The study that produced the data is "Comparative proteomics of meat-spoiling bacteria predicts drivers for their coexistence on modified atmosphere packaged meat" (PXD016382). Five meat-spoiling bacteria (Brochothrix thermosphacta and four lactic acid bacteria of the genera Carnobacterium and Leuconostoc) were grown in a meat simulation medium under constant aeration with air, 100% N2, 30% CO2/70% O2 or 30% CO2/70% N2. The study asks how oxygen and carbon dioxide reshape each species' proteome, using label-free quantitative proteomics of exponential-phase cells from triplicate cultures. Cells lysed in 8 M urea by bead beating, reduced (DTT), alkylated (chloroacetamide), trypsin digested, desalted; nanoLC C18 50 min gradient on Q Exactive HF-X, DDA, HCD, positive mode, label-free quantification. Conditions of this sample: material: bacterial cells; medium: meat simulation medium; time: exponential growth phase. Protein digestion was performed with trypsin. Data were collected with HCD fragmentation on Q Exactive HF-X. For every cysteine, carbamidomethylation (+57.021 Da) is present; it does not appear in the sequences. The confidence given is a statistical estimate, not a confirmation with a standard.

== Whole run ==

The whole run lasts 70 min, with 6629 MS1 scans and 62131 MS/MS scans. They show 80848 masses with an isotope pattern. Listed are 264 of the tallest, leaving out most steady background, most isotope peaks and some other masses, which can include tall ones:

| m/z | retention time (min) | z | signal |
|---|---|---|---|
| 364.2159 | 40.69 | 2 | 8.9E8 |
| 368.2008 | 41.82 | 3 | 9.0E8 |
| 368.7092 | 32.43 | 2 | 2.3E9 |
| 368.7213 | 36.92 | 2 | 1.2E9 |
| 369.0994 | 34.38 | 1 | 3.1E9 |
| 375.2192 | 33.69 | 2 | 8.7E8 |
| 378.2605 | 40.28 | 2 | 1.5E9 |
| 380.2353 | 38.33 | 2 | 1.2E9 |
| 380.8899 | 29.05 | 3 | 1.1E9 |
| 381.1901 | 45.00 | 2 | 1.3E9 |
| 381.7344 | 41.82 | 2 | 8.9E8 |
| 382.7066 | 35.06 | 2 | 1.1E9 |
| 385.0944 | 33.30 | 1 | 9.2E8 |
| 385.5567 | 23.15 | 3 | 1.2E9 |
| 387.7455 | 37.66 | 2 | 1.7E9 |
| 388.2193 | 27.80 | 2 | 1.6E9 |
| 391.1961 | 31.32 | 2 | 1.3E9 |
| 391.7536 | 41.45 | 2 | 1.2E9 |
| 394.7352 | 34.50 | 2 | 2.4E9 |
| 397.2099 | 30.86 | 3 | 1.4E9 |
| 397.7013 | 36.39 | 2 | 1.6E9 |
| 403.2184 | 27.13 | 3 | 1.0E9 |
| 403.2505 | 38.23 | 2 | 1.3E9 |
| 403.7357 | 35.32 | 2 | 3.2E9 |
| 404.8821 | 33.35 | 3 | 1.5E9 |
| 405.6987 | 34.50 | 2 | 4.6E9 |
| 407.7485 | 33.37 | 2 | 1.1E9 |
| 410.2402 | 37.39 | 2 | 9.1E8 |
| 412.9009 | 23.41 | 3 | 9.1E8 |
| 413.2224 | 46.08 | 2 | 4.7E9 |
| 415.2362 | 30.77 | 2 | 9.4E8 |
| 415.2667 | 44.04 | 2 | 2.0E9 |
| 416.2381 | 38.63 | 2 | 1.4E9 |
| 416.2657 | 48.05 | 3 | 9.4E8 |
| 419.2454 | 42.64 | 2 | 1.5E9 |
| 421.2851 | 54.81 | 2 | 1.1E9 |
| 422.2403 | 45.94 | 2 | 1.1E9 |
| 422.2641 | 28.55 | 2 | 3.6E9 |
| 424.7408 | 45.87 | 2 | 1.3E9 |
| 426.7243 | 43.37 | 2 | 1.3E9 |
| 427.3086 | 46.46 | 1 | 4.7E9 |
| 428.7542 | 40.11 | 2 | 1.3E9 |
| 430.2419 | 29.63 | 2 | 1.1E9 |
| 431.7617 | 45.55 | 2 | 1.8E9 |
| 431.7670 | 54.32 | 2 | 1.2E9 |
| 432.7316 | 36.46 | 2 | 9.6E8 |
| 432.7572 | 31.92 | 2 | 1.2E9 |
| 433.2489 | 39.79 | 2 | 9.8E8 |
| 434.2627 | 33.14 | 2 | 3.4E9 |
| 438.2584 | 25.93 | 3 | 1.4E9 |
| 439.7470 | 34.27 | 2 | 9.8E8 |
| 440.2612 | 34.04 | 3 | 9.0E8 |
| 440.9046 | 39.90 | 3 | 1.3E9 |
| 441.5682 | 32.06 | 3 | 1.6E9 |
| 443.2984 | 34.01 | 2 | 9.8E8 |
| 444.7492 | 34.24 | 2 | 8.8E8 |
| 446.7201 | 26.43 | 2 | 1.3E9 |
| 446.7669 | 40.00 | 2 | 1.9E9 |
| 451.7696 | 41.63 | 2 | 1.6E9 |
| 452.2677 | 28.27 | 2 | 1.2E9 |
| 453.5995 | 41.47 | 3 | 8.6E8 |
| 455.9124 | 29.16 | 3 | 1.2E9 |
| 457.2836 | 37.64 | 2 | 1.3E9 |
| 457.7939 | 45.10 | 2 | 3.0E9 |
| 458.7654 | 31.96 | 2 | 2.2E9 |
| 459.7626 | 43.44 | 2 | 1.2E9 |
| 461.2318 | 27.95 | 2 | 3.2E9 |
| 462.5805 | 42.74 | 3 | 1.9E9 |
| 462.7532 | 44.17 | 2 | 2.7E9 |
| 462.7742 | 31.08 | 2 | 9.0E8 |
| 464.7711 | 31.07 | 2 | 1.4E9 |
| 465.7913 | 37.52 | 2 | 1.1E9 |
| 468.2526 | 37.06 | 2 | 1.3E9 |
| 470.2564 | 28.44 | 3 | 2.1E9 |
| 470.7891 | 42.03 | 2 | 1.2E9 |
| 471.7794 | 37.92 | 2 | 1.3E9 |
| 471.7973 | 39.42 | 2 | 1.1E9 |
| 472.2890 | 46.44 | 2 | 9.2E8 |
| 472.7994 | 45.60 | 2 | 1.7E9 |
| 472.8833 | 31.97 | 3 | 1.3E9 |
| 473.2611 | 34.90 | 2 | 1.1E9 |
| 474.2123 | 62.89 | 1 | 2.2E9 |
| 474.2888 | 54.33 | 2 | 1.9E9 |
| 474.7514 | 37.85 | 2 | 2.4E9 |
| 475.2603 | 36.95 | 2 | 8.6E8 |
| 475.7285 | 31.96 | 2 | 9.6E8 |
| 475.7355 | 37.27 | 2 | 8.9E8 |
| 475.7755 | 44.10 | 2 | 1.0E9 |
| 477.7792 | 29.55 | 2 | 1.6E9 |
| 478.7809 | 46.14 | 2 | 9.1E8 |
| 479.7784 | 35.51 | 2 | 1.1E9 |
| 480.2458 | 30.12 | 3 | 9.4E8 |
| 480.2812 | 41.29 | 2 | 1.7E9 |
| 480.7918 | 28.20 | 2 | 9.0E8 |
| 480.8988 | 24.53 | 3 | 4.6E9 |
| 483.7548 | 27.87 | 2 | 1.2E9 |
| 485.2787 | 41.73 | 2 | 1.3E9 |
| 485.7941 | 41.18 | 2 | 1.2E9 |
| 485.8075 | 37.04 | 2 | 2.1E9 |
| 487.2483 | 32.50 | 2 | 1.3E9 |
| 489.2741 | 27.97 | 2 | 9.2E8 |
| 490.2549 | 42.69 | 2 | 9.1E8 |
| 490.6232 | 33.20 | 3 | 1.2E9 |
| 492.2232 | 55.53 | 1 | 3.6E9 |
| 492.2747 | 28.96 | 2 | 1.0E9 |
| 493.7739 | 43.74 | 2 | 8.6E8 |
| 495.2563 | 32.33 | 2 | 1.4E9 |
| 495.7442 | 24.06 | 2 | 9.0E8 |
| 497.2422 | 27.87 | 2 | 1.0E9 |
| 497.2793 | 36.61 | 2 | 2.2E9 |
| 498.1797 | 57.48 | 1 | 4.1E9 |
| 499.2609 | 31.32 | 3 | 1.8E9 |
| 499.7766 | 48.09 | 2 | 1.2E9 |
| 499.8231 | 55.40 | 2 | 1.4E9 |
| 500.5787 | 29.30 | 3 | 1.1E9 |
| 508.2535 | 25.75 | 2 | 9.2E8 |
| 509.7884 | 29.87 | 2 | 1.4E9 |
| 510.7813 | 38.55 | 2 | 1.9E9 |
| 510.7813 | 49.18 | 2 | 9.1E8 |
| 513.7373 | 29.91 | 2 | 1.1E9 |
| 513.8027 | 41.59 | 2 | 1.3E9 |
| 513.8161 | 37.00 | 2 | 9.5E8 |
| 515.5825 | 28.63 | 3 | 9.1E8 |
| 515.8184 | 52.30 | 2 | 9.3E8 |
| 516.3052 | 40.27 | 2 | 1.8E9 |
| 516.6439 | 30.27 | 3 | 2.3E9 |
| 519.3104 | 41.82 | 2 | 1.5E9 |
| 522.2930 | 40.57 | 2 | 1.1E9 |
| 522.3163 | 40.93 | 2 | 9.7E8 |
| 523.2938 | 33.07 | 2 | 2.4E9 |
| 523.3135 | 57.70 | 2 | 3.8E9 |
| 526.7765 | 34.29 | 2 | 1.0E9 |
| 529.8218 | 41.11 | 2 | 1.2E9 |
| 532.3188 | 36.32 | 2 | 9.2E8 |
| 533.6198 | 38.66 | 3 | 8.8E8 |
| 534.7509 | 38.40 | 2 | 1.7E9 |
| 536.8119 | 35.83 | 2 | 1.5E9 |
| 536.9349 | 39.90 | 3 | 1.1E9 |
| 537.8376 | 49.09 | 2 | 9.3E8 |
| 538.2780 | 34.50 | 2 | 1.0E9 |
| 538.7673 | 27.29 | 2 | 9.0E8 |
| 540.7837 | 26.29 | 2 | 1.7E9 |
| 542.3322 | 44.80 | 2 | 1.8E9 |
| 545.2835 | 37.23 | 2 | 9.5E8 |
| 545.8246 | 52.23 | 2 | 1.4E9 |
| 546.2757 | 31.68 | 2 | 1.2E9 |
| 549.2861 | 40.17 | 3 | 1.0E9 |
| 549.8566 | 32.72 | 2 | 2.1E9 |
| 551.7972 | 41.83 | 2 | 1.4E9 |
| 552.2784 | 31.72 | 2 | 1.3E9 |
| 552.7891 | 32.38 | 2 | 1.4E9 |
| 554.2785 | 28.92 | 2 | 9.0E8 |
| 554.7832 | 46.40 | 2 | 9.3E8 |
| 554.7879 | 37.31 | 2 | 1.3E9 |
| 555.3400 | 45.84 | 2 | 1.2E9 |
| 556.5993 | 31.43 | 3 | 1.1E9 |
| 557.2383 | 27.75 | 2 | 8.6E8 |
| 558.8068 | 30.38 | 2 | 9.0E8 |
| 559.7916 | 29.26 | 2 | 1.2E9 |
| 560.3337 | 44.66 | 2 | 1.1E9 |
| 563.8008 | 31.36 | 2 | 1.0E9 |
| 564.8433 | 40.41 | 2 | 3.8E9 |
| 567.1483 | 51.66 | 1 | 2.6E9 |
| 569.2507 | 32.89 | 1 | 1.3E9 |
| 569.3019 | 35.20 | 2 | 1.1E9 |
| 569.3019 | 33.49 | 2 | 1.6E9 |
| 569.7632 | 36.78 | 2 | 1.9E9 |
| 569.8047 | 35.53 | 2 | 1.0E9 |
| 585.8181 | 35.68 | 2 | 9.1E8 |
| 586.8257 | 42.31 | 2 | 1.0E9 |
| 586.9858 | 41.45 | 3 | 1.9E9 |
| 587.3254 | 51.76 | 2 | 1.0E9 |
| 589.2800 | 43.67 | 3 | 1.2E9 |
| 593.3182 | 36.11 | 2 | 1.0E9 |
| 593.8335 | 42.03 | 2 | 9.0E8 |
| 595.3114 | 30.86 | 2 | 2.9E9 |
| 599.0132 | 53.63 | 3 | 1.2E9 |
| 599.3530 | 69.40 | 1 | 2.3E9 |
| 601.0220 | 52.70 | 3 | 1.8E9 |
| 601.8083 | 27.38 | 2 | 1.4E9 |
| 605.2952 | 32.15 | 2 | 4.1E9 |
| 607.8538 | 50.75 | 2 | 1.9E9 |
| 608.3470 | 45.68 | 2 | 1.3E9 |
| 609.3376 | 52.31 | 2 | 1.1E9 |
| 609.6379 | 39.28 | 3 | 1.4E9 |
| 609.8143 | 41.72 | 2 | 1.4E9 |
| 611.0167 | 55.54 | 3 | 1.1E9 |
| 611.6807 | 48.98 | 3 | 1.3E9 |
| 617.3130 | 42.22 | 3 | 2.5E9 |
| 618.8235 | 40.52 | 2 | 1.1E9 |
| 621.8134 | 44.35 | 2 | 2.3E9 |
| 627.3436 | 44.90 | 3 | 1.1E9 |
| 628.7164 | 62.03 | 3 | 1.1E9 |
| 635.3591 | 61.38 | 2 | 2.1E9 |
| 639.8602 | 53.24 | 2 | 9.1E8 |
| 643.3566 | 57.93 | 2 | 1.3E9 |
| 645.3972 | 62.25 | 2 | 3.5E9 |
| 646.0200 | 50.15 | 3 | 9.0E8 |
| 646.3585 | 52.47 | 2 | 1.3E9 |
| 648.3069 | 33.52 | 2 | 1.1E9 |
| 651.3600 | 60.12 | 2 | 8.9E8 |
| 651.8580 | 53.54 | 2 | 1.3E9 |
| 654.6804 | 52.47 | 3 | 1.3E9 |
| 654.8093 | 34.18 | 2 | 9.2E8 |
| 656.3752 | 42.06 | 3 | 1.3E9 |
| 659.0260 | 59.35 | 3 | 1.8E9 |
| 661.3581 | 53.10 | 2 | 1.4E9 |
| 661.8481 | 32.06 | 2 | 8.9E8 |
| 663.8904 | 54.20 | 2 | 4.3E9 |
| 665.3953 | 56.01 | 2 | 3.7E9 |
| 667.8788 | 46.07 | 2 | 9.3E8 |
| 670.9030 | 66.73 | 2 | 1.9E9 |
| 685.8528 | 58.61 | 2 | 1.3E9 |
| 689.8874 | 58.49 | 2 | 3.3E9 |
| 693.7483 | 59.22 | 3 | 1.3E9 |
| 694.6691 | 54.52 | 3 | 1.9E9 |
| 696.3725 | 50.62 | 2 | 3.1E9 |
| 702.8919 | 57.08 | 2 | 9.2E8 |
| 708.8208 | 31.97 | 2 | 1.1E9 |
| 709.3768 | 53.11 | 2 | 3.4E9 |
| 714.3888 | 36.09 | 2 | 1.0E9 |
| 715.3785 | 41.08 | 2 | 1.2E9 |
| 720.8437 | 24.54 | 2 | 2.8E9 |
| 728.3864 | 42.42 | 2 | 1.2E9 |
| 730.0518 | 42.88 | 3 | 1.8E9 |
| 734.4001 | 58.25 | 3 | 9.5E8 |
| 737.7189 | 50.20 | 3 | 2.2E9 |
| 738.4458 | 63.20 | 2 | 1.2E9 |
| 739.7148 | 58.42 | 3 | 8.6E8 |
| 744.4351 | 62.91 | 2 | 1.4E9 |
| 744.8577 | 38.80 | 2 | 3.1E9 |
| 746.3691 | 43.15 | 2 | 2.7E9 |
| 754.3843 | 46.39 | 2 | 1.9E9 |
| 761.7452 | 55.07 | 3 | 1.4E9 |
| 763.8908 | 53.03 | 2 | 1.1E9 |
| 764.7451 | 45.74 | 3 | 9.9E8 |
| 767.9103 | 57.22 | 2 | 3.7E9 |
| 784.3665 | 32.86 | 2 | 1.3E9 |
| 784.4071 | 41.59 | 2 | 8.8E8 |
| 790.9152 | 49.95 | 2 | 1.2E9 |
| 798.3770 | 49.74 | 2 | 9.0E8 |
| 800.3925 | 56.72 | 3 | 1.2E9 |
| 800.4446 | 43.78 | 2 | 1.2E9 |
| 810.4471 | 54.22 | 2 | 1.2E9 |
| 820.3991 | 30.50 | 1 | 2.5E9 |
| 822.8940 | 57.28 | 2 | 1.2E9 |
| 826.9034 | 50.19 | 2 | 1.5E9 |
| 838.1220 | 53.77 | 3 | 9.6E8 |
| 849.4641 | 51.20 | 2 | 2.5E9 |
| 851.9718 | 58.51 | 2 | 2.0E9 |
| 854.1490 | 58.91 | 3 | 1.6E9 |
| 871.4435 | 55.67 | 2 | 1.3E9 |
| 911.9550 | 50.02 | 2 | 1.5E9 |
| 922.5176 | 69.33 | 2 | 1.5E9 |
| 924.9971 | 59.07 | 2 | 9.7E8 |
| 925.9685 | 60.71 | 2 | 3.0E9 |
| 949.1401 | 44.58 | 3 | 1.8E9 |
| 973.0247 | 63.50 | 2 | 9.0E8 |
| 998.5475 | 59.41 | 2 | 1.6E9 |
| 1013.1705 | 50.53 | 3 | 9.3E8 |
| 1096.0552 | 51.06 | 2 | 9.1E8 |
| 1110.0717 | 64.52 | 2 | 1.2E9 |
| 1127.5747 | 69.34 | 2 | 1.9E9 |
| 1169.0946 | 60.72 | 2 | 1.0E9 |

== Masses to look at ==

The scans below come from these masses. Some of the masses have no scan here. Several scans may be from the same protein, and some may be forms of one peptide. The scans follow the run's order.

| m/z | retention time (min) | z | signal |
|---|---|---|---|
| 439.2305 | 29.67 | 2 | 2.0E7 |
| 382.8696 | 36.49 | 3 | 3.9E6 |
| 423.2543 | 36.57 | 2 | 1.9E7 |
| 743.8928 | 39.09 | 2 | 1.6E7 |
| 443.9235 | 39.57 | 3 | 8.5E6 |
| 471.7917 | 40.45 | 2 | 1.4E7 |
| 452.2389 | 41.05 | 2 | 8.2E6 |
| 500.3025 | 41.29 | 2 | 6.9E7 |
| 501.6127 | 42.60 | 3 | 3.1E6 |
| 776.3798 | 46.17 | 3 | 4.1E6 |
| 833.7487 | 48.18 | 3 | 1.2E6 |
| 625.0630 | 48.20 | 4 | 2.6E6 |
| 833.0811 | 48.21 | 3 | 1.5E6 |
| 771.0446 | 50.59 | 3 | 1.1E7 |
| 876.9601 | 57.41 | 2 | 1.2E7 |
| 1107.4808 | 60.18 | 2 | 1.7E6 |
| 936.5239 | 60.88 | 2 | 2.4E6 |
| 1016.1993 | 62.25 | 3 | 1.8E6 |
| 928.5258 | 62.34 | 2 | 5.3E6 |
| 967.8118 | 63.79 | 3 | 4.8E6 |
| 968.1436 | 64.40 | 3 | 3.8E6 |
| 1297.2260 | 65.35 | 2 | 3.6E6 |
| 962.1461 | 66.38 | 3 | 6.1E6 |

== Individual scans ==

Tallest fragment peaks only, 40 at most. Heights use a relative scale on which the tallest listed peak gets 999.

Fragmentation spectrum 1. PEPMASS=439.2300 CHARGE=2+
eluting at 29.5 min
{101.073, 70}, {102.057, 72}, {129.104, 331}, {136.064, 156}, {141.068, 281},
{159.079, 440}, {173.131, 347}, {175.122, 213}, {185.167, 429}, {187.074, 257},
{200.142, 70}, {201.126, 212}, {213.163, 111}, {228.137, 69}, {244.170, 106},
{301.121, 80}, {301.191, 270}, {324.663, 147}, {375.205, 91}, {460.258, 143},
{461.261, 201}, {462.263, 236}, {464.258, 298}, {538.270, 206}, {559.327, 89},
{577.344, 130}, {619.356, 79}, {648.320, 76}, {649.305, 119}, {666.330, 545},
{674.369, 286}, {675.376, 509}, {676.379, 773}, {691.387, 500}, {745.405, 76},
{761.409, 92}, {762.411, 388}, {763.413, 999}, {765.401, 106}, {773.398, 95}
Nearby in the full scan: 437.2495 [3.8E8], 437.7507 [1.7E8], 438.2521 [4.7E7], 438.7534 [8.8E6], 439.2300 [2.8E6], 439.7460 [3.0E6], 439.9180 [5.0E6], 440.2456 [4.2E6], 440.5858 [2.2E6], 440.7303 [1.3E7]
Best hit: GENIYGPK [99%]
Fragment matches: {"102.057": "immonium E", "129.104": "y1-H2O", "159.079": "a2", "187.074": "b2", "244.170": "y2", "301.121": "b3", "301.191": "y3", "464.258": "y4", "577.344": "y5", "691.387": "y6"}

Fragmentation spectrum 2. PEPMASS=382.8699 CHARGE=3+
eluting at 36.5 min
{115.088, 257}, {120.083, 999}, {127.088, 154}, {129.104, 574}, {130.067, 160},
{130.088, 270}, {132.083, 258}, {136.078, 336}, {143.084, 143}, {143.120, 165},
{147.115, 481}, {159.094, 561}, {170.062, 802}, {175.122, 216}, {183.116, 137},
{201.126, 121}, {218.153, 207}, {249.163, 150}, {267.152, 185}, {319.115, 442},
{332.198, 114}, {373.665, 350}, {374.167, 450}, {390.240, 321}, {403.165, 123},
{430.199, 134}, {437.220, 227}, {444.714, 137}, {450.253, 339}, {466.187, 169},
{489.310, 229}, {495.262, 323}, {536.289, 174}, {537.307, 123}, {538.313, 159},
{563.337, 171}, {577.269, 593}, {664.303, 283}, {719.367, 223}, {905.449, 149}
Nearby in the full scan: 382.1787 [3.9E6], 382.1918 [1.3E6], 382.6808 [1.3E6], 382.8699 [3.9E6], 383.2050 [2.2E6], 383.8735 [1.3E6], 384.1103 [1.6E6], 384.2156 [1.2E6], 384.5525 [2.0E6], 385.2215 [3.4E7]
Best hit: AAVWDDVKDK [99%]
Fragment matches: {"115.088": "a2", "129.104": "y1-H2O", "130.088": "y1-NH3", "143.084": "b2", "147.115": "y1", "159.094": "immonium W", "390.240": "y3", "444.714": "y7-NH3++", "489.310": "y4", "719.367": "y6", "905.449": "y7"}

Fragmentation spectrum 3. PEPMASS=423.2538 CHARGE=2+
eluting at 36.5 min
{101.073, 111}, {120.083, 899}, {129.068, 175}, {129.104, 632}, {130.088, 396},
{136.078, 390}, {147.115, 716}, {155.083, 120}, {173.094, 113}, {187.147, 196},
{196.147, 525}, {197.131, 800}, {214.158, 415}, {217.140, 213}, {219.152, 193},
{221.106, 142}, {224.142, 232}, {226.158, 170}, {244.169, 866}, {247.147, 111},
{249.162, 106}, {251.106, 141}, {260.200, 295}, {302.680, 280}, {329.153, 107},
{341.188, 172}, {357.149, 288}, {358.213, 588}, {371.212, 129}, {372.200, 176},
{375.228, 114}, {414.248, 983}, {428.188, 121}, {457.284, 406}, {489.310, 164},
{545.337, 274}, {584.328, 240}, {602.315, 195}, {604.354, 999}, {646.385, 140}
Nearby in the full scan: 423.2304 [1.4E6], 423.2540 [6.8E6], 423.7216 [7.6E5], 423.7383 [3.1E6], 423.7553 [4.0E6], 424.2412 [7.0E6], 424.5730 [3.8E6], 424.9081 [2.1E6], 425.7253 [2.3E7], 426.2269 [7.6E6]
Best hit: QIFVNPK [99%]
Fragment matches: {"101.073": "a1", "120.083": "immonium F", "129.104": "y1-H2O", "130.088": "y1-NH3", "147.115": "y1", "214.158": "a2", "219.152": "internal-FV-CO", "224.142": "b2-H2O", "226.158": "y2-H2O", "244.169": "y2", "247.147": "internal-FV", "302.680": "y5++", "341.188": "y3-NH3", "358.213": "y3", "371.212": "b3-H2O", "372.200": "b3-NH3", "414.248": "parent-H2O++", "457.284": "y4", "584.328": "b5-H2O", "604.354": "y5"}

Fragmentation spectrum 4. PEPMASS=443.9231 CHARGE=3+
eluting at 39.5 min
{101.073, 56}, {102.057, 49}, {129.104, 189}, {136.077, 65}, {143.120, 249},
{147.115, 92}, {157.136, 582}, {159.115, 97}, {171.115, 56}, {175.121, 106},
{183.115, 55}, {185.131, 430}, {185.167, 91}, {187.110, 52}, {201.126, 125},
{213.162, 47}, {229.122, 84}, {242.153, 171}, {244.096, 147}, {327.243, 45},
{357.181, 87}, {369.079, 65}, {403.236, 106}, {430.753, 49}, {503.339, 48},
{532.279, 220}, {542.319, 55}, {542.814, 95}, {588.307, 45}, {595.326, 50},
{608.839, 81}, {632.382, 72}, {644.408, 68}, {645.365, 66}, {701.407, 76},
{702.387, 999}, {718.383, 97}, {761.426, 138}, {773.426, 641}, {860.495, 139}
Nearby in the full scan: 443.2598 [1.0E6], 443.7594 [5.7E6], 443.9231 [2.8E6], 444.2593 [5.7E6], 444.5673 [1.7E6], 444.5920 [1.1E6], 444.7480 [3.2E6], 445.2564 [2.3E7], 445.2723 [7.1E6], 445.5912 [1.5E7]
Best hit: LDQIVEESLRK [99%]
Fragment matches: {"101.073": "immonium Q", "102.057": "immonium E", "129.104": "y1-H2O", "147.115": "y1", "201.126": "a2", "229.122": "b2", "357.181": "b3", "430.753": "y7++", "503.339": "y4", "542.319": "y9-H2O++", "542.814": "y9-NH3++", "608.839": "y10++", "632.382": "y5", "761.426": "y6", "860.495": "y7"}

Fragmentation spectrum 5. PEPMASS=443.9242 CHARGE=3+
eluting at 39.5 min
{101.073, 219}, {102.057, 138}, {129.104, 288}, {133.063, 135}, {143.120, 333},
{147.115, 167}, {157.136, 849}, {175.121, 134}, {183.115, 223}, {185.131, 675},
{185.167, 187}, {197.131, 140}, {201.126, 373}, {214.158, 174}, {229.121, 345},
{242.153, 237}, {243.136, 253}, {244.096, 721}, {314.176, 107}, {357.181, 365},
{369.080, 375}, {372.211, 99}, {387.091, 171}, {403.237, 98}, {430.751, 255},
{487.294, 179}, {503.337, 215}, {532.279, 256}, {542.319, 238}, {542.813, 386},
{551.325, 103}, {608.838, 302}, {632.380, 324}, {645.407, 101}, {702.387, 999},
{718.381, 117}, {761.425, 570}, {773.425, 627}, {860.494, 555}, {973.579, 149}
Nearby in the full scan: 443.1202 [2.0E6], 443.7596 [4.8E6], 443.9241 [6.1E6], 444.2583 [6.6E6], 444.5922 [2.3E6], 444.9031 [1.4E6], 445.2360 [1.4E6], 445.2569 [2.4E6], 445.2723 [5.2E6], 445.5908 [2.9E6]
The same precursor as scan 4 and at about the same time. The peaks in common include that scan's b3, y1, y4, y5, y6, y7, y7++ and y10++.
Best hit: LDQIVEESLRK [99%]
Fragment matches: {"101.073": "immonium Q", "102.057": "immonium E", "129.104": "y1-H2O", "147.115": "y1", "201.126": "a2", "229.121": "b2", "357.181": "b3", "372.211": "y6-H2O++", "430.751": "y7++", "487.294": "y8++", "503.337": "y4", "542.319": "y9-H2O++", "542.813": "y9-NH3++", "551.325": "y9++", "608.838": "y10++", "632.380": "y5", "761.425": "y6", "860.494": "y7", "973.579": "y8"}

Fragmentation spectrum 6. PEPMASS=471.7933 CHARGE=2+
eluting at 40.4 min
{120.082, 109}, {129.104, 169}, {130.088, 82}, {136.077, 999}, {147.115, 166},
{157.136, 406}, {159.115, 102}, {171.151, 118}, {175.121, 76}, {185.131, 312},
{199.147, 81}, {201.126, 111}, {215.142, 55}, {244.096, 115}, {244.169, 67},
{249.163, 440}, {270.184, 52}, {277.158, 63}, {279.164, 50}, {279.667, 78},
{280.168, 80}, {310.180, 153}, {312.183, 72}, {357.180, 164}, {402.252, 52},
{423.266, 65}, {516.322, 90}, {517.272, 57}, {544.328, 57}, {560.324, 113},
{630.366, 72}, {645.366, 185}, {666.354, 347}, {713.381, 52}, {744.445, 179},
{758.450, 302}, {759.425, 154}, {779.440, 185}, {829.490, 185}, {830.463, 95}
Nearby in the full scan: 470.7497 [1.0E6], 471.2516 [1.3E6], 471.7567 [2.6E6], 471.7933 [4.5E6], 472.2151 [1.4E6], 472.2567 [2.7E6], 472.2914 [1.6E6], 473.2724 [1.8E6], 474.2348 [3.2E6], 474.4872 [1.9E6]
Best hit: LALEQQLK [95%]
Fragment matches: {"129.104": "y1-H2O", "130.088": "y1-NH3", "147.115": "y1", "157.136": "a2", "185.131": "b2", "516.322": "y4", "645.366": "y5", "666.354": "b6-NH3", "758.450": "y6", "779.440": "b7-NH3", "829.490": "y7"}

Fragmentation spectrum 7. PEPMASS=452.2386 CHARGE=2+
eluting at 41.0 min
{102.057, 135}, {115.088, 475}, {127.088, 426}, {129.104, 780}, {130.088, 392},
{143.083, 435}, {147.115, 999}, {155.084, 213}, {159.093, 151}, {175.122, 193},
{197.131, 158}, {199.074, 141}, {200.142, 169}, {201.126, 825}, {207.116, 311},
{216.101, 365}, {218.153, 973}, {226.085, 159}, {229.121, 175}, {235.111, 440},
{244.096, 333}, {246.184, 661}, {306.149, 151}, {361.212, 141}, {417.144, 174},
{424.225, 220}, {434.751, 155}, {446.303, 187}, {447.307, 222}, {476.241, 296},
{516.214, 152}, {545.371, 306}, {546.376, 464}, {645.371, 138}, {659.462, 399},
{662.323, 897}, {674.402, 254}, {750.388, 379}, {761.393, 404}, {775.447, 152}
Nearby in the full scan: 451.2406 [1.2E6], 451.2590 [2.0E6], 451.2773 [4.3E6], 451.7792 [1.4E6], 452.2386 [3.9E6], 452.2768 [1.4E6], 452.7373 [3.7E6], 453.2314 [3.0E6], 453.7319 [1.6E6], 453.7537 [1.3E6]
Relative to scan 2, this peptide measures about 243.13 Da lighter. The peaks in common include that scan's b2 and y1. Moved by the same mass: scan 2's y4 to 246.184 (y2 here), y6 to 476.241 (y4 here), y7 to 662.323 (y5 here).
Best hit: AAVWDDVK [99%]
Fragment matches: {"115.088": "a2", "129.104": "y1-H2O", "130.088": "y1-NH3", "143.083": "b2", "147.115": "y1", "159.093": "immonium W", "246.184": "y2", "361.212": "y3", "417.144": "internal-WDD", "476.241": "y4", "516.214": "internal-VWDD", "662.323": "y5", "761.393": "y6"}

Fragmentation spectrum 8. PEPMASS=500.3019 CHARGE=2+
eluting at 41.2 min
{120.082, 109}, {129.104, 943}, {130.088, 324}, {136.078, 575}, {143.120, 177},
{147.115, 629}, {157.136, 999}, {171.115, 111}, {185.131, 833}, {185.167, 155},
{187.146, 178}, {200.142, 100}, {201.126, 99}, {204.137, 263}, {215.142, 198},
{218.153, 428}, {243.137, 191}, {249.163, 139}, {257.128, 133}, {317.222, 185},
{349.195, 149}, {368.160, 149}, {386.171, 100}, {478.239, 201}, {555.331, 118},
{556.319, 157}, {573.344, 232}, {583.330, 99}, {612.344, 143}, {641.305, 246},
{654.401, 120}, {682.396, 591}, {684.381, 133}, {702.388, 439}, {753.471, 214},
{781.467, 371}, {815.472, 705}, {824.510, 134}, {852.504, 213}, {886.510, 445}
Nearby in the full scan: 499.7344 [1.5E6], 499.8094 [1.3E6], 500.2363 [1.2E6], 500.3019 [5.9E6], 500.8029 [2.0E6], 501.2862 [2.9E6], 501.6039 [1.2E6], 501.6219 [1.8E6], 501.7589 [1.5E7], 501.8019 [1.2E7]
Compared with scan 6, the neutral mass is about 57.02 Da heavier. Shared peaks include scan 6's b2. Moved by the same mass: that scan's y1 to 204.137 (y2 here), y4 to 573.344 (y5 here), y5 to 702.388 (y6 here), y6 to 815.472 (y7 here), y7 to 886.510 (y8 here).
Best hit: LALEQQLKG [99%]
Fragment matches: {"157.136": "a2", "185.131": "b2", "204.137": "y2", "317.222": "y3", "368.160": "internal-EQQ-H2O", "386.171": "internal-EQQ", "556.319": "y5-NH3", "573.344": "y5", "684.381": "y6-H2O", "702.388": "y6", "815.472": "y7", "886.510": "y8"}

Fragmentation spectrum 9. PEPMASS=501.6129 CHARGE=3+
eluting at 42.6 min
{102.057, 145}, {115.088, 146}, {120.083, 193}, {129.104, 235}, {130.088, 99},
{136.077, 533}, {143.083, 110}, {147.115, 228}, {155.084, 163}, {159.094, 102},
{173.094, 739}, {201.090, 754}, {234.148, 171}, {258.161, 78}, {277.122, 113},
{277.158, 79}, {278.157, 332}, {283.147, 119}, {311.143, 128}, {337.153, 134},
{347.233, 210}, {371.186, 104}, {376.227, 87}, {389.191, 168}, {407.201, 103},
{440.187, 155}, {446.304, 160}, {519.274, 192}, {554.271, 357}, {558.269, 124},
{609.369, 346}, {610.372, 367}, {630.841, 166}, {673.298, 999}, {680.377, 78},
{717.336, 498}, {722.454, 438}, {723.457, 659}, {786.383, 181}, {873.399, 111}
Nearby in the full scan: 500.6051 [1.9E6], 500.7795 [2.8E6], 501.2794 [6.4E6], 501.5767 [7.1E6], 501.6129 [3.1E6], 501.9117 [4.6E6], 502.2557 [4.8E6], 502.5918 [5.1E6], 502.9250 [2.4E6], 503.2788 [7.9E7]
Best hit: AAVWDDVKDKLNK selected as M+1 [30%]
Fragment matches: {"115.088": "a2", "130.088": "y1-NH3", "143.083": "b2", "147.115": "y1", "159.094": "immonium W", "630.841": "y10++", "680.377": "y11++"}

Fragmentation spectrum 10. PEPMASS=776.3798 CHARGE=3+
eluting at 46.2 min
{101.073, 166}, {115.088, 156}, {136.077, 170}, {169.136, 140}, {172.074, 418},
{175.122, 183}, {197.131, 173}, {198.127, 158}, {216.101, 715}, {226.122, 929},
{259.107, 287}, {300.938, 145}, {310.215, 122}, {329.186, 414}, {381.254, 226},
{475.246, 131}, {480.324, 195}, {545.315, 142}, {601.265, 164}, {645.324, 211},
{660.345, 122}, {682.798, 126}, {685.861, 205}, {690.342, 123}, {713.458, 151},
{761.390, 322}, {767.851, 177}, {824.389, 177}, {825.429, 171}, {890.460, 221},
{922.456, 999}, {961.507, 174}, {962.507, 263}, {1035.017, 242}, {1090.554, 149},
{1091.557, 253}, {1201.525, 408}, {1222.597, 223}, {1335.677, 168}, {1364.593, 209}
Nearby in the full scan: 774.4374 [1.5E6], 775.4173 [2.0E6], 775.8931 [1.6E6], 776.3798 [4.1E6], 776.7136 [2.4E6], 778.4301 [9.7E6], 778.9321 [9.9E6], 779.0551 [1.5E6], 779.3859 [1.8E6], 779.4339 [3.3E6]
Best hit: NGSPQPVLAVYPTHEM[Oxidation]DWNR [90%]
Fragment matches: {"101.073": "immonium Q", "136.077": "immonium Y", "172.074": "b2", "175.122": "y1", "259.107": "b3", "310.215": "internal-PVL", "381.254": "internal-PVLA", "475.246": "y3", "480.324": "internal-PVLAV", "601.265": "y9++", "682.798": "y10++", "690.342": "y17+++", "767.851": "y12++", "824.389": "y13++", "890.460": "y15-CH4SO++", "922.456": "y15++", "1035.017": "y17++", "1201.525": "y9", "1364.593": "y10"}

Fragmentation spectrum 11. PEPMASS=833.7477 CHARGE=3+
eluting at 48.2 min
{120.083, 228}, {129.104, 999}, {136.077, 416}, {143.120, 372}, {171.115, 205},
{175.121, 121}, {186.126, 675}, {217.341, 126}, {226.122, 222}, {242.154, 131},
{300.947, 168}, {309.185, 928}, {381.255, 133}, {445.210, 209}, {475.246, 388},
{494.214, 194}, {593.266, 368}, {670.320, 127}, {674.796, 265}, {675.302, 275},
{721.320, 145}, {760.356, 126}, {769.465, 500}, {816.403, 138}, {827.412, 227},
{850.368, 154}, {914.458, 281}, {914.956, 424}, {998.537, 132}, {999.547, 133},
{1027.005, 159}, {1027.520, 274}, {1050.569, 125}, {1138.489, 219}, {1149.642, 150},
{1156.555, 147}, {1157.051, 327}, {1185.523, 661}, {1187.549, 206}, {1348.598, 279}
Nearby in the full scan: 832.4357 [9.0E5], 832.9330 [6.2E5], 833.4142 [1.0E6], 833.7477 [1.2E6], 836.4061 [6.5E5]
Best hit: GKN[Deamidated]GSPQPVLAVYPTHEMDWNR selected as M+2 [90%]
Fragment matches: {"136.077": "immonium Y", "143.120": "internal-AV-CO", "171.115": "internal-AV", "175.121": "y1", "186.126": "b2", "226.122": "internal-PQ", "381.255": "internal-PVLA", "445.210": "b5", "475.246": "y3", "494.214": "y7++", "593.266": "y9++", "670.320": "b7", "674.796": "y10++", "675.302": "y10++ 13C", "721.320": "y5", "816.403": "y13++", "850.368": "y6", "914.458": "y15++", "914.956": "y15++ 13C", "1027.005": "y17++", "1050.569": "b11", "1149.642": "b12", "1156.555": "y20++", "1157.051": "y20++ 13C", "1185.523": "y9", "1348.598": "y10"}

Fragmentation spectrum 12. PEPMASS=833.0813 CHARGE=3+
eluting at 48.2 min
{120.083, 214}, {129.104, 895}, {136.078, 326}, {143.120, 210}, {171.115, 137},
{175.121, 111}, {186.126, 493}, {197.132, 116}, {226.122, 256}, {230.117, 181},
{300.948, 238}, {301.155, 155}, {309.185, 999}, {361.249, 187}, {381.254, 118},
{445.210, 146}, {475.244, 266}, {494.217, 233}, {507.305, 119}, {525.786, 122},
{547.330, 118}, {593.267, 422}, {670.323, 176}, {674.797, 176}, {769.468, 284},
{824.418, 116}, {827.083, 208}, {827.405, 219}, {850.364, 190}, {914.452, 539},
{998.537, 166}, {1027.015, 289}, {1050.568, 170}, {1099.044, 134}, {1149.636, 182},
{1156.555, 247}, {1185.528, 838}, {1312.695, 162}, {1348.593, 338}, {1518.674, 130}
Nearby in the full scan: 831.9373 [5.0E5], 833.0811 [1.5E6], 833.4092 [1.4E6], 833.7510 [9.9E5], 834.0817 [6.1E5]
Best hit: GKN[Deamidated]GSPQPVLAVYPTHEMDWNR [99%]
Fragment matches: {"136.078": "immonium Y", "143.120": "internal-AV-CO", "171.115": "internal-AV", "175.121": "y1", "186.126": "b2", "197.132": "internal-PV", "226.122": "internal-PQ", "301.155": "b3", "381.254": "internal-PVLA", "445.210": "b5", "475.244": "y3", "494.217": "y7++", "525.786": "b11++", "593.267": "y9++", "670.323": "b7", "674.797": "y10++", "827.083": "parent-H2O+++", "827.405": "parent-NH3+++", "850.364": "y6", "914.452": "y15++", "1027.015": "y17++", "1050.568": "b11", "1099.044": "y19++", "1149.636": "b12", "1156.555": "y20++", "1185.528": "y9", "1312.695": "b13", "1348.593": "y10", "1518.674": "y12"}

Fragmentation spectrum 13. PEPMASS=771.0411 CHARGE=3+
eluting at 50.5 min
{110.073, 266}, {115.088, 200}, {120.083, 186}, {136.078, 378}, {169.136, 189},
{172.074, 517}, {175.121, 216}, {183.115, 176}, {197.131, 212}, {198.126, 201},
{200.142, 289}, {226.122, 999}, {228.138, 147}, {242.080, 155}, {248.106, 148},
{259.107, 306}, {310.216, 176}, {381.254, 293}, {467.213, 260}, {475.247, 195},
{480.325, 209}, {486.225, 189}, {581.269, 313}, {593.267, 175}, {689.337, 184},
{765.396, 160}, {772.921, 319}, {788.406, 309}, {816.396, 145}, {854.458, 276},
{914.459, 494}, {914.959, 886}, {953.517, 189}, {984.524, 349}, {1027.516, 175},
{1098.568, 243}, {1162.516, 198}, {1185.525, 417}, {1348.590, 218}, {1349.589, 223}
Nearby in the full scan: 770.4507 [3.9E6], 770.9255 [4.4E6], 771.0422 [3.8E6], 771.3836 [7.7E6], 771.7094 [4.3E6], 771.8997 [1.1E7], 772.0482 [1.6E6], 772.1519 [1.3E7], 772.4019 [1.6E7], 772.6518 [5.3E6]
Compared with scan 10, this peptide measures about 16.02 Da lighter. Shared peaks include that scan's b2, b3, y1 and y3. Moved by the same mass, divided by the ion's charge: that scan's y9 to 1185.525, y9++ to 593.267, y10 to 1348.590, y13++ to 816.396, y15++ to 914.459.
Best hit: NGSPQPVLAVYPTHEMDWNR [90%]
Fragment matches: {"110.073": "immonium H", "136.078": "immonium Y", "172.074": "b2", "175.121": "y1", "242.080": "b3-NH3", "259.107": "b3", "310.216": "internal-PVL", "381.254": "internal-PVLA", "475.247": "y3", "480.325": "internal-PVLAV", "581.269": "b6", "593.267": "y9++", "816.396": "y13++", "914.459": "y15++", "914.959": "y15++ 13C", "1185.525": "y9", "1348.590": "y10", "1349.589": "y10 13C"}

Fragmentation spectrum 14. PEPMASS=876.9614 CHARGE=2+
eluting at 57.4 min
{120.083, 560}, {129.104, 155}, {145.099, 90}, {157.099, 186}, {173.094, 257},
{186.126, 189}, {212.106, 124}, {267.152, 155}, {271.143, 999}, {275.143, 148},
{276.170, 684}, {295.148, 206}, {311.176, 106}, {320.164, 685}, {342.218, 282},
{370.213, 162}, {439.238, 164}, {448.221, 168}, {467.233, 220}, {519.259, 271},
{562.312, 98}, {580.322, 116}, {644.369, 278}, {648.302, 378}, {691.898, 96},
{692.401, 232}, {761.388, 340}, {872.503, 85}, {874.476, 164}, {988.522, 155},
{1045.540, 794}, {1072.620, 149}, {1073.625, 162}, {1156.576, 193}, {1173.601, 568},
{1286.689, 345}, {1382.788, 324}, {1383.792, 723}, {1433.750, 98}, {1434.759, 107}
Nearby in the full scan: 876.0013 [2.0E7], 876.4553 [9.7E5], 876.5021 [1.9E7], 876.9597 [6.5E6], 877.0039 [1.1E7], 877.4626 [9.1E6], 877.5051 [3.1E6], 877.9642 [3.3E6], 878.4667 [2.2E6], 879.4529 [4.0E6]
Best hit: TAFFLQGNLIEAGDTR [99%]
Fragment matches: {"120.083": "immonium F", "145.099": "a2", "173.094": "b2", "267.152": "internal-FF-CO", "276.170": "y2", "295.148": "internal-FF", "320.164": "b3", "439.238": "a4", "448.221": "y4", "467.233": "b4", "519.259": "y5", "562.312": "b5-H2O", "580.322": "b5", "648.302": "y6", "761.388": "y7", "874.476": "y8", "988.522": "y9", "1045.540": "y10", "1156.576": "y11-NH3", "1173.601": "y11", "1286.689": "y12", "1433.750": "y13", "1434.759": "y13 13C"}

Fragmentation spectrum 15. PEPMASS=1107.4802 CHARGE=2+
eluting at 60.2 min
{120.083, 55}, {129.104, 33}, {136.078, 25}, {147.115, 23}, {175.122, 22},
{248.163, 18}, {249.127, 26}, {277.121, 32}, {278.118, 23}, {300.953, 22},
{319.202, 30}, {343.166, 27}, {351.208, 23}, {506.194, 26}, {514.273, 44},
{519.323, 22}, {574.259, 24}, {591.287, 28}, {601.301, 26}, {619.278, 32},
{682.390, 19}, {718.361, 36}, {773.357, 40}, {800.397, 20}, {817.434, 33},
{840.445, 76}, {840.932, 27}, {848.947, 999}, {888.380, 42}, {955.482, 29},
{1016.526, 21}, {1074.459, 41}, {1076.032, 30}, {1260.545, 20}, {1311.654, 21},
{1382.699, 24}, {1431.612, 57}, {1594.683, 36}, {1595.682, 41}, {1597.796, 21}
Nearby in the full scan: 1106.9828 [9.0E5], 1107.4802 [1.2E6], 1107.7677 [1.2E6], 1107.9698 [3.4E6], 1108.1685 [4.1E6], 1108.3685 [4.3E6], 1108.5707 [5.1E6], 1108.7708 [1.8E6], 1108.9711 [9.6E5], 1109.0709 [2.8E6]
Best hit: FEDNLYGNWWDSGDYGFK selected as M+1 [99%]
Fragment matches: {"120.083": "immonium F", "129.104": "y1-H2O", "136.078": "immonium Y", "147.115": "y1", "249.127": "a2", "277.121": "b2", "343.166": "internal-DNL", "351.208": "y3", "506.194": "b4", "514.273": "y4", "591.287": "a5", "619.278": "b5", "773.357": "y7", "888.380": "y8", "1074.459": "y9", "1260.545": "y10", "1431.612": "y12", "1594.683": "y13", "1595.682": "y13 13C"}

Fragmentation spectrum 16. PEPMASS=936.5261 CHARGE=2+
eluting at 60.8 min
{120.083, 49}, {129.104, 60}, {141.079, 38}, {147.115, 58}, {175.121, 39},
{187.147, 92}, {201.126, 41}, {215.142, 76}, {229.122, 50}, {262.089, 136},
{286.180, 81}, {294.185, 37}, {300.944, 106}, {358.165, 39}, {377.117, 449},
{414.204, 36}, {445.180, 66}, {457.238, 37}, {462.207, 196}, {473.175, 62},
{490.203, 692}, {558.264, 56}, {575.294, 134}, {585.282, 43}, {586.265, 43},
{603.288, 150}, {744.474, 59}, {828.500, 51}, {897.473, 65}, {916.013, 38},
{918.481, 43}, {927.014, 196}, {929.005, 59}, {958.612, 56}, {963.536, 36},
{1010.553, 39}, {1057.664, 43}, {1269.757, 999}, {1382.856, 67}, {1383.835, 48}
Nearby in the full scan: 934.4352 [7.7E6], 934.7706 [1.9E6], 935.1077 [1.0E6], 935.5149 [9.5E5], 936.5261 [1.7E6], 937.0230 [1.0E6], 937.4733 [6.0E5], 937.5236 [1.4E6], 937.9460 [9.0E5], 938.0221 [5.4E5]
Best hit: M[Oxidation]NDLIPDVTITGNVLLK [99%]
Fragment matches: {"129.104": "y1-H2O", "147.115": "y1", "187.147": "internal-TI-CO", "201.126": "internal-VT", "215.142": "internal-TI", "229.122": "internal-DL", "262.089": "b2", "377.117": "b3", "462.207": "a4", "473.175": "b4-NH3", "490.203": "b4", "575.294": "a5", "585.282": "b5-H2O", "586.265": "b5-NH3", "603.288": "b5", "744.474": "y7", "958.612": "y9", "1269.757": "y12"}

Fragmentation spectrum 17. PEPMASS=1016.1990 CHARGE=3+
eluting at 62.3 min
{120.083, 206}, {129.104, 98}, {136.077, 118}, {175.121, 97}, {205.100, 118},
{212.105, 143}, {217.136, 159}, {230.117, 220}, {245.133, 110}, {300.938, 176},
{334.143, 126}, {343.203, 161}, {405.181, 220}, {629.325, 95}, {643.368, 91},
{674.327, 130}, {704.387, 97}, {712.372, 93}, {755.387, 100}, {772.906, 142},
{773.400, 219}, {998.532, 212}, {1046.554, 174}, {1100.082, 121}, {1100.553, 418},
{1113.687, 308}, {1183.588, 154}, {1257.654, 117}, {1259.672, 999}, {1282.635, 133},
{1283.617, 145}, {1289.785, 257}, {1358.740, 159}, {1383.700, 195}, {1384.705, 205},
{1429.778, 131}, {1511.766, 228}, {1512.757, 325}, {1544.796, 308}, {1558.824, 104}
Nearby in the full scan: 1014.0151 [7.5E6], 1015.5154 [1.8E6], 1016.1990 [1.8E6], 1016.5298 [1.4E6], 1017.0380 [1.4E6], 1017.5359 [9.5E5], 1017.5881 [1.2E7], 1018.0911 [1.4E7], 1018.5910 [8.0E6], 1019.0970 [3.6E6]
Best hit: KQVGMVFQQPNPFPFSIYDNVTYGLR selected as M+1 [60%]
Fragment matches: {"120.083": "immonium F", "136.077": "immonium Y", "175.121": "y1", "629.325": "b11++", "643.368": "b6", "772.906": "y13++", "1046.554": "b9", "1100.553": "y9", "1257.654": "b11", "1544.796": "y13"}

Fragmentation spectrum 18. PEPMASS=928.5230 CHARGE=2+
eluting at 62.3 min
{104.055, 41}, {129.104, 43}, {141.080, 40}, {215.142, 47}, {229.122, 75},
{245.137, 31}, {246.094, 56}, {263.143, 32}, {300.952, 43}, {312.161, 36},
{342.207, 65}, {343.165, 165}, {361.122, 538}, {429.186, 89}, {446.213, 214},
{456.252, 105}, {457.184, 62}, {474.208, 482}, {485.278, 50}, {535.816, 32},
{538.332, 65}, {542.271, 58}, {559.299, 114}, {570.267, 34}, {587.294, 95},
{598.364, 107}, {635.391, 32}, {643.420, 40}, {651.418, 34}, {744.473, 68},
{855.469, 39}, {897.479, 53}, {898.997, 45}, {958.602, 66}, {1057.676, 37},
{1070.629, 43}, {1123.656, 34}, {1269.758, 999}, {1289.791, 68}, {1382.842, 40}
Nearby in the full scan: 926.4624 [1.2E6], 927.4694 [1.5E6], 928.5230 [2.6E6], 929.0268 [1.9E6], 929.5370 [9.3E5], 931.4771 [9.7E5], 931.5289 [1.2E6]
Compared with scan 16, this peptide measures about 16.01 Da lighter. Recurring here: that scan's y7, y9 and y12. Shifted by that mass: scan 16's b4 to 474.208, b5 to 587.294.
Best hit: MNDLIPDVTITGNVLLK [99%]
Fragment matches: {"104.055": "immonium M", "129.104": "y1-H2O", "215.142": "internal-TI", "229.122": "internal-DL", "246.094": "b2", "312.161": "internal-PDV", "342.207": "internal-DLI", "343.165": "internal-NDL", "361.122": "b3", "446.213": "a4", "456.252": "internal-NDLI", "457.184": "b4-NH3", "474.208": "b4", "559.299": "a5", "570.267": "b5-NH3", "587.294": "b5", "643.420": "y6", "744.473": "y7", "958.602": "y9", "1057.676": "y10", "1269.758": "y12", "1382.842": "y13"}

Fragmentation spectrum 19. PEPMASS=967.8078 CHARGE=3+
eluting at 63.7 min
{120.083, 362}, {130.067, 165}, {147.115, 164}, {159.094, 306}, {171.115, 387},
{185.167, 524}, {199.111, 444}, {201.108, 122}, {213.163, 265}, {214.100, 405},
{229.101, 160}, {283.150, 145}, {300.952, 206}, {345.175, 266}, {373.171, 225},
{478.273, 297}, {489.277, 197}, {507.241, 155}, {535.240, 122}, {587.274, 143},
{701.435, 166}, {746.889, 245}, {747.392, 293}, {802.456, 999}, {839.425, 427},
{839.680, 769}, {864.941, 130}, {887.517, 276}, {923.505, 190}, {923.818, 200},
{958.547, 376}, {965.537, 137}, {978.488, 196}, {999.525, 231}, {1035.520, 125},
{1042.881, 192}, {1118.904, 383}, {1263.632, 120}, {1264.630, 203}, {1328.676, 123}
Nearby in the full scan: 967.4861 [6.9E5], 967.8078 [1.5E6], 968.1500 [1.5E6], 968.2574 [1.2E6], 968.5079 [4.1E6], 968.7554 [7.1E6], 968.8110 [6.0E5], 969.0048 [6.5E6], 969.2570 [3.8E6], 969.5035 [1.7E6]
Best hit: no reliable match

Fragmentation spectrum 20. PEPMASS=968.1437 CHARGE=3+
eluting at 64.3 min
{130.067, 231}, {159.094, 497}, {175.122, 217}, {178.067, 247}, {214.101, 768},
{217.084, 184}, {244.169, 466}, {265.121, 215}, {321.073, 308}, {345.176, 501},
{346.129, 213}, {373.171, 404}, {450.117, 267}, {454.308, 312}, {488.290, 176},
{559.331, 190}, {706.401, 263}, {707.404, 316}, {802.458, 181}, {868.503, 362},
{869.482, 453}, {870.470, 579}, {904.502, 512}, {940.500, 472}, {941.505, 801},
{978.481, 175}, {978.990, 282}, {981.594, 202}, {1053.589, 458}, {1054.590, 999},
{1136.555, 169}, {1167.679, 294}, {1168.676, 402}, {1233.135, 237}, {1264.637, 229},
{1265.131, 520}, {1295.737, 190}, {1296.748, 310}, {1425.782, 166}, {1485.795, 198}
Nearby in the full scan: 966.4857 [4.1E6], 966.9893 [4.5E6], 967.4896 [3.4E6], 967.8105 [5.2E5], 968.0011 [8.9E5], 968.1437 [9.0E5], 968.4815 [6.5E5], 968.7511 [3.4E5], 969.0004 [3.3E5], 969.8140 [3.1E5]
Best hit: unidentified

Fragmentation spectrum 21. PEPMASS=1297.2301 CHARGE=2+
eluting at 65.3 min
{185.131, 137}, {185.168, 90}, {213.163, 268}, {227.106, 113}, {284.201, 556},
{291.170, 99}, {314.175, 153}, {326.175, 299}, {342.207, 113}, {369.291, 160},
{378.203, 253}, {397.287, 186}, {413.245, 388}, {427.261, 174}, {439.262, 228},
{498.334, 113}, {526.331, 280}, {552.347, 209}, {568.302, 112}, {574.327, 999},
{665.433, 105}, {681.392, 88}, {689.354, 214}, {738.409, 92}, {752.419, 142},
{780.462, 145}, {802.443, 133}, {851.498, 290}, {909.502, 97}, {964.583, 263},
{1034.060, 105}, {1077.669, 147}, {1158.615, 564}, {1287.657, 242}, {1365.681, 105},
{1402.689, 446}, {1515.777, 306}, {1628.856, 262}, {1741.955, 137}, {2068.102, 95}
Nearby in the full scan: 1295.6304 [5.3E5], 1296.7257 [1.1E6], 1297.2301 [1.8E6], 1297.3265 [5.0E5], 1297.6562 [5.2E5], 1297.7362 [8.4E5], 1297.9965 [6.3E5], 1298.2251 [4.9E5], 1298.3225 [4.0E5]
Best hit: VLAIEPEVILLDEPTSALDPVSSGK selected as M+1 [99%]
Fragment matches: {"185.131": "internal-LA", "185.168": "a2", "213.163": "b2", "227.106": "internal-EP", "284.201": "b3", "291.170": "y3", "314.175": "internal-AIE", "326.175": "internal-PEV", "342.207": "internal-EVI", "369.291": "a4", "378.203": "y4", "397.287": "b4", "427.261": "internal-LAIE", "439.262": "internal-PEVI", "498.334": "a5", "526.331": "b5", "552.347": "internal-PEVIL", "574.327": "y6", "665.433": "internal-PEVILL", "689.354": "y7", "802.443": "y8", "851.498": "b8", "964.583": "b9", "1034.060": "y20++", "1077.669": "b10", "1158.615": "y12", "1287.657": "y13", "1402.689": "y14", "1515.777": "y15", "1628.856": "y16", "1741.955": "y17"}

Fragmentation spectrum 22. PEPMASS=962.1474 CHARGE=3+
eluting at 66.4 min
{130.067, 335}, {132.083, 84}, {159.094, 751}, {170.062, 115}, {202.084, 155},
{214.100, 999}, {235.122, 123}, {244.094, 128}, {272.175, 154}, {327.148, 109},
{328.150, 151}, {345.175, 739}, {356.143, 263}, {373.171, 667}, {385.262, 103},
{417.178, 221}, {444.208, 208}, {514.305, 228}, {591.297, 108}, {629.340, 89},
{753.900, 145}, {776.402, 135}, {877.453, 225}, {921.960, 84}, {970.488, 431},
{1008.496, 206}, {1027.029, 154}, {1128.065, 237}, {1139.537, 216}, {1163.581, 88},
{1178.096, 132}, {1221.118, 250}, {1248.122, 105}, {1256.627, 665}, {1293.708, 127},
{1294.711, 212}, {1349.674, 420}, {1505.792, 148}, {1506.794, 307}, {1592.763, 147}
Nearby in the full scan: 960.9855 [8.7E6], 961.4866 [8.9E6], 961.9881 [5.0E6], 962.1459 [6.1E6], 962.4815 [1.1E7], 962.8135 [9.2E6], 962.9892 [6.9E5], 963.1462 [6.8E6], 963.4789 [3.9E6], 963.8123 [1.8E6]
Best hit: WWASVSDLPHLNEPIMMTFDELPR [99%]
Fragment matches: {"159.094": "immonium W", "235.122": "internal-PH", "244.094": "internal-NE", "272.175": "y2", "345.175": "a2", "373.171": "b2", "385.262": "y3", "444.208": "b3", "514.305": "y4", "591.297": "internal-PHLNE", "629.340": "y5", "776.402": "y6", "877.453": "y7", "921.960": "y15++", "970.488": "y16++", "1008.496": "y8", "1027.029": "y17++", "1128.065": "y19++", "1139.537": "y9", "1221.118": "y21++", "1248.122": "y22-NH3++", "1256.627": "y22++", "1349.674": "y11", "1592.763": "y13"}

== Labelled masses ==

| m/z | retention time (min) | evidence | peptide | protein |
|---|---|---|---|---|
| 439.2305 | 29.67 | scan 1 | GENIYGPK | pstB |
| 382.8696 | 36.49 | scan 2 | AAVWDDVKDK | pstB |
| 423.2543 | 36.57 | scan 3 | QIFVNPK | pstB |
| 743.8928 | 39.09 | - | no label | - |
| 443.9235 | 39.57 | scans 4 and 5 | LDQIVEESLRK | pstB |
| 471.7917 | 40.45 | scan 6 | LALEQQLK | Acyl-CoA synthetase (A0AAW9JZ88) |
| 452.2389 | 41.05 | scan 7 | AAVWDDVK | pstB |
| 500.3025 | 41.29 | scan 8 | LALEQQLKG | Acyl-CoA synthetase (A0AAW9JZ88) |
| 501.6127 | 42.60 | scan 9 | AAVWDDVKDKLNK selected as M+1 (only a guess) | pstB, if the peptide is right |
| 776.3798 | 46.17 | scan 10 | NGSPQPVLAVYPTHEM[Oxidation]DWNR | Acyl-CoA synthetase (A0AAW9JZ88) |
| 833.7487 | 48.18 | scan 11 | GKN[Deamidated]GSPQPVLAVYPTHEMDWNR selected as M+2 | Acyl-CoA synthetase (A0AAW9JZ88) |
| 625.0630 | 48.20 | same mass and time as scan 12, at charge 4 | GKN[Deamidated]GSPQPVLAVYPTHEMDWNR | Acyl-CoA synthetase (A0AAW9JZ88) |
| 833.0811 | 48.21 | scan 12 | GKN[Deamidated]GSPQPVLAVYPTHEMDWNR | Acyl-CoA synthetase (A0AAW9JZ88) |
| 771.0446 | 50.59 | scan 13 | NGSPQPVLAVYPTHEMDWNR | Acyl-CoA synthetase (A0AAW9JZ88) |
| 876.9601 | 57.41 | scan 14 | TAFFLQGNLIEAGDTR | pstB |
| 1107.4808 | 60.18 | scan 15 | FEDNLYGNWWDSGDYGFK selected as M+1 | Acyl-CoA synthetase (A0AAW9JZ88) |
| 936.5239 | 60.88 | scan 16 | M[Oxidation]NDLIPDVTITGNVLLK | pstB |
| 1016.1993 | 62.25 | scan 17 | KQVGMVFQQPNPFPFSIYDNVTYGLR selected as M+1 (uncertain) | pstB, if the peptide is right |
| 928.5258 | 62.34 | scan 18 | MNDLIPDVTITGNVLLK | pstB |
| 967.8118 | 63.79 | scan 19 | no label | - |
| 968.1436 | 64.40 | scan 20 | no label | - |
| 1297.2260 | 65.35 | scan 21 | VLAIEPEVILLDEPTSALDPVSSGK selected as M+1 | pstB |
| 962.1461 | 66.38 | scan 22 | WWASVSDLPHLNEPIMMTFDELPR | Acyl-CoA synthetase (A0AAW9JZ88) |

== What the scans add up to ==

- Scans 1, 2, 3, 4, 5, 7, 14, 16, 18 and 21: 8 peptides of Phosphate ABC transporter ATP-binding protein PstB (pstB, A0AAW9K905). These scans cover residues 56-80, 123-143, 164-188 and 219-241 of its 254 residues. Scans 9 and 17 may belong here too.
- Scans 6, 8, 10, 11, 12, 13, 15 and 22: 6 peptides of Acyl-CoA synthetase (RAK27_14900, A0AAW9JZ88). These scans cover residues 383-400, 444-489 and 498-506 of its 506 residues.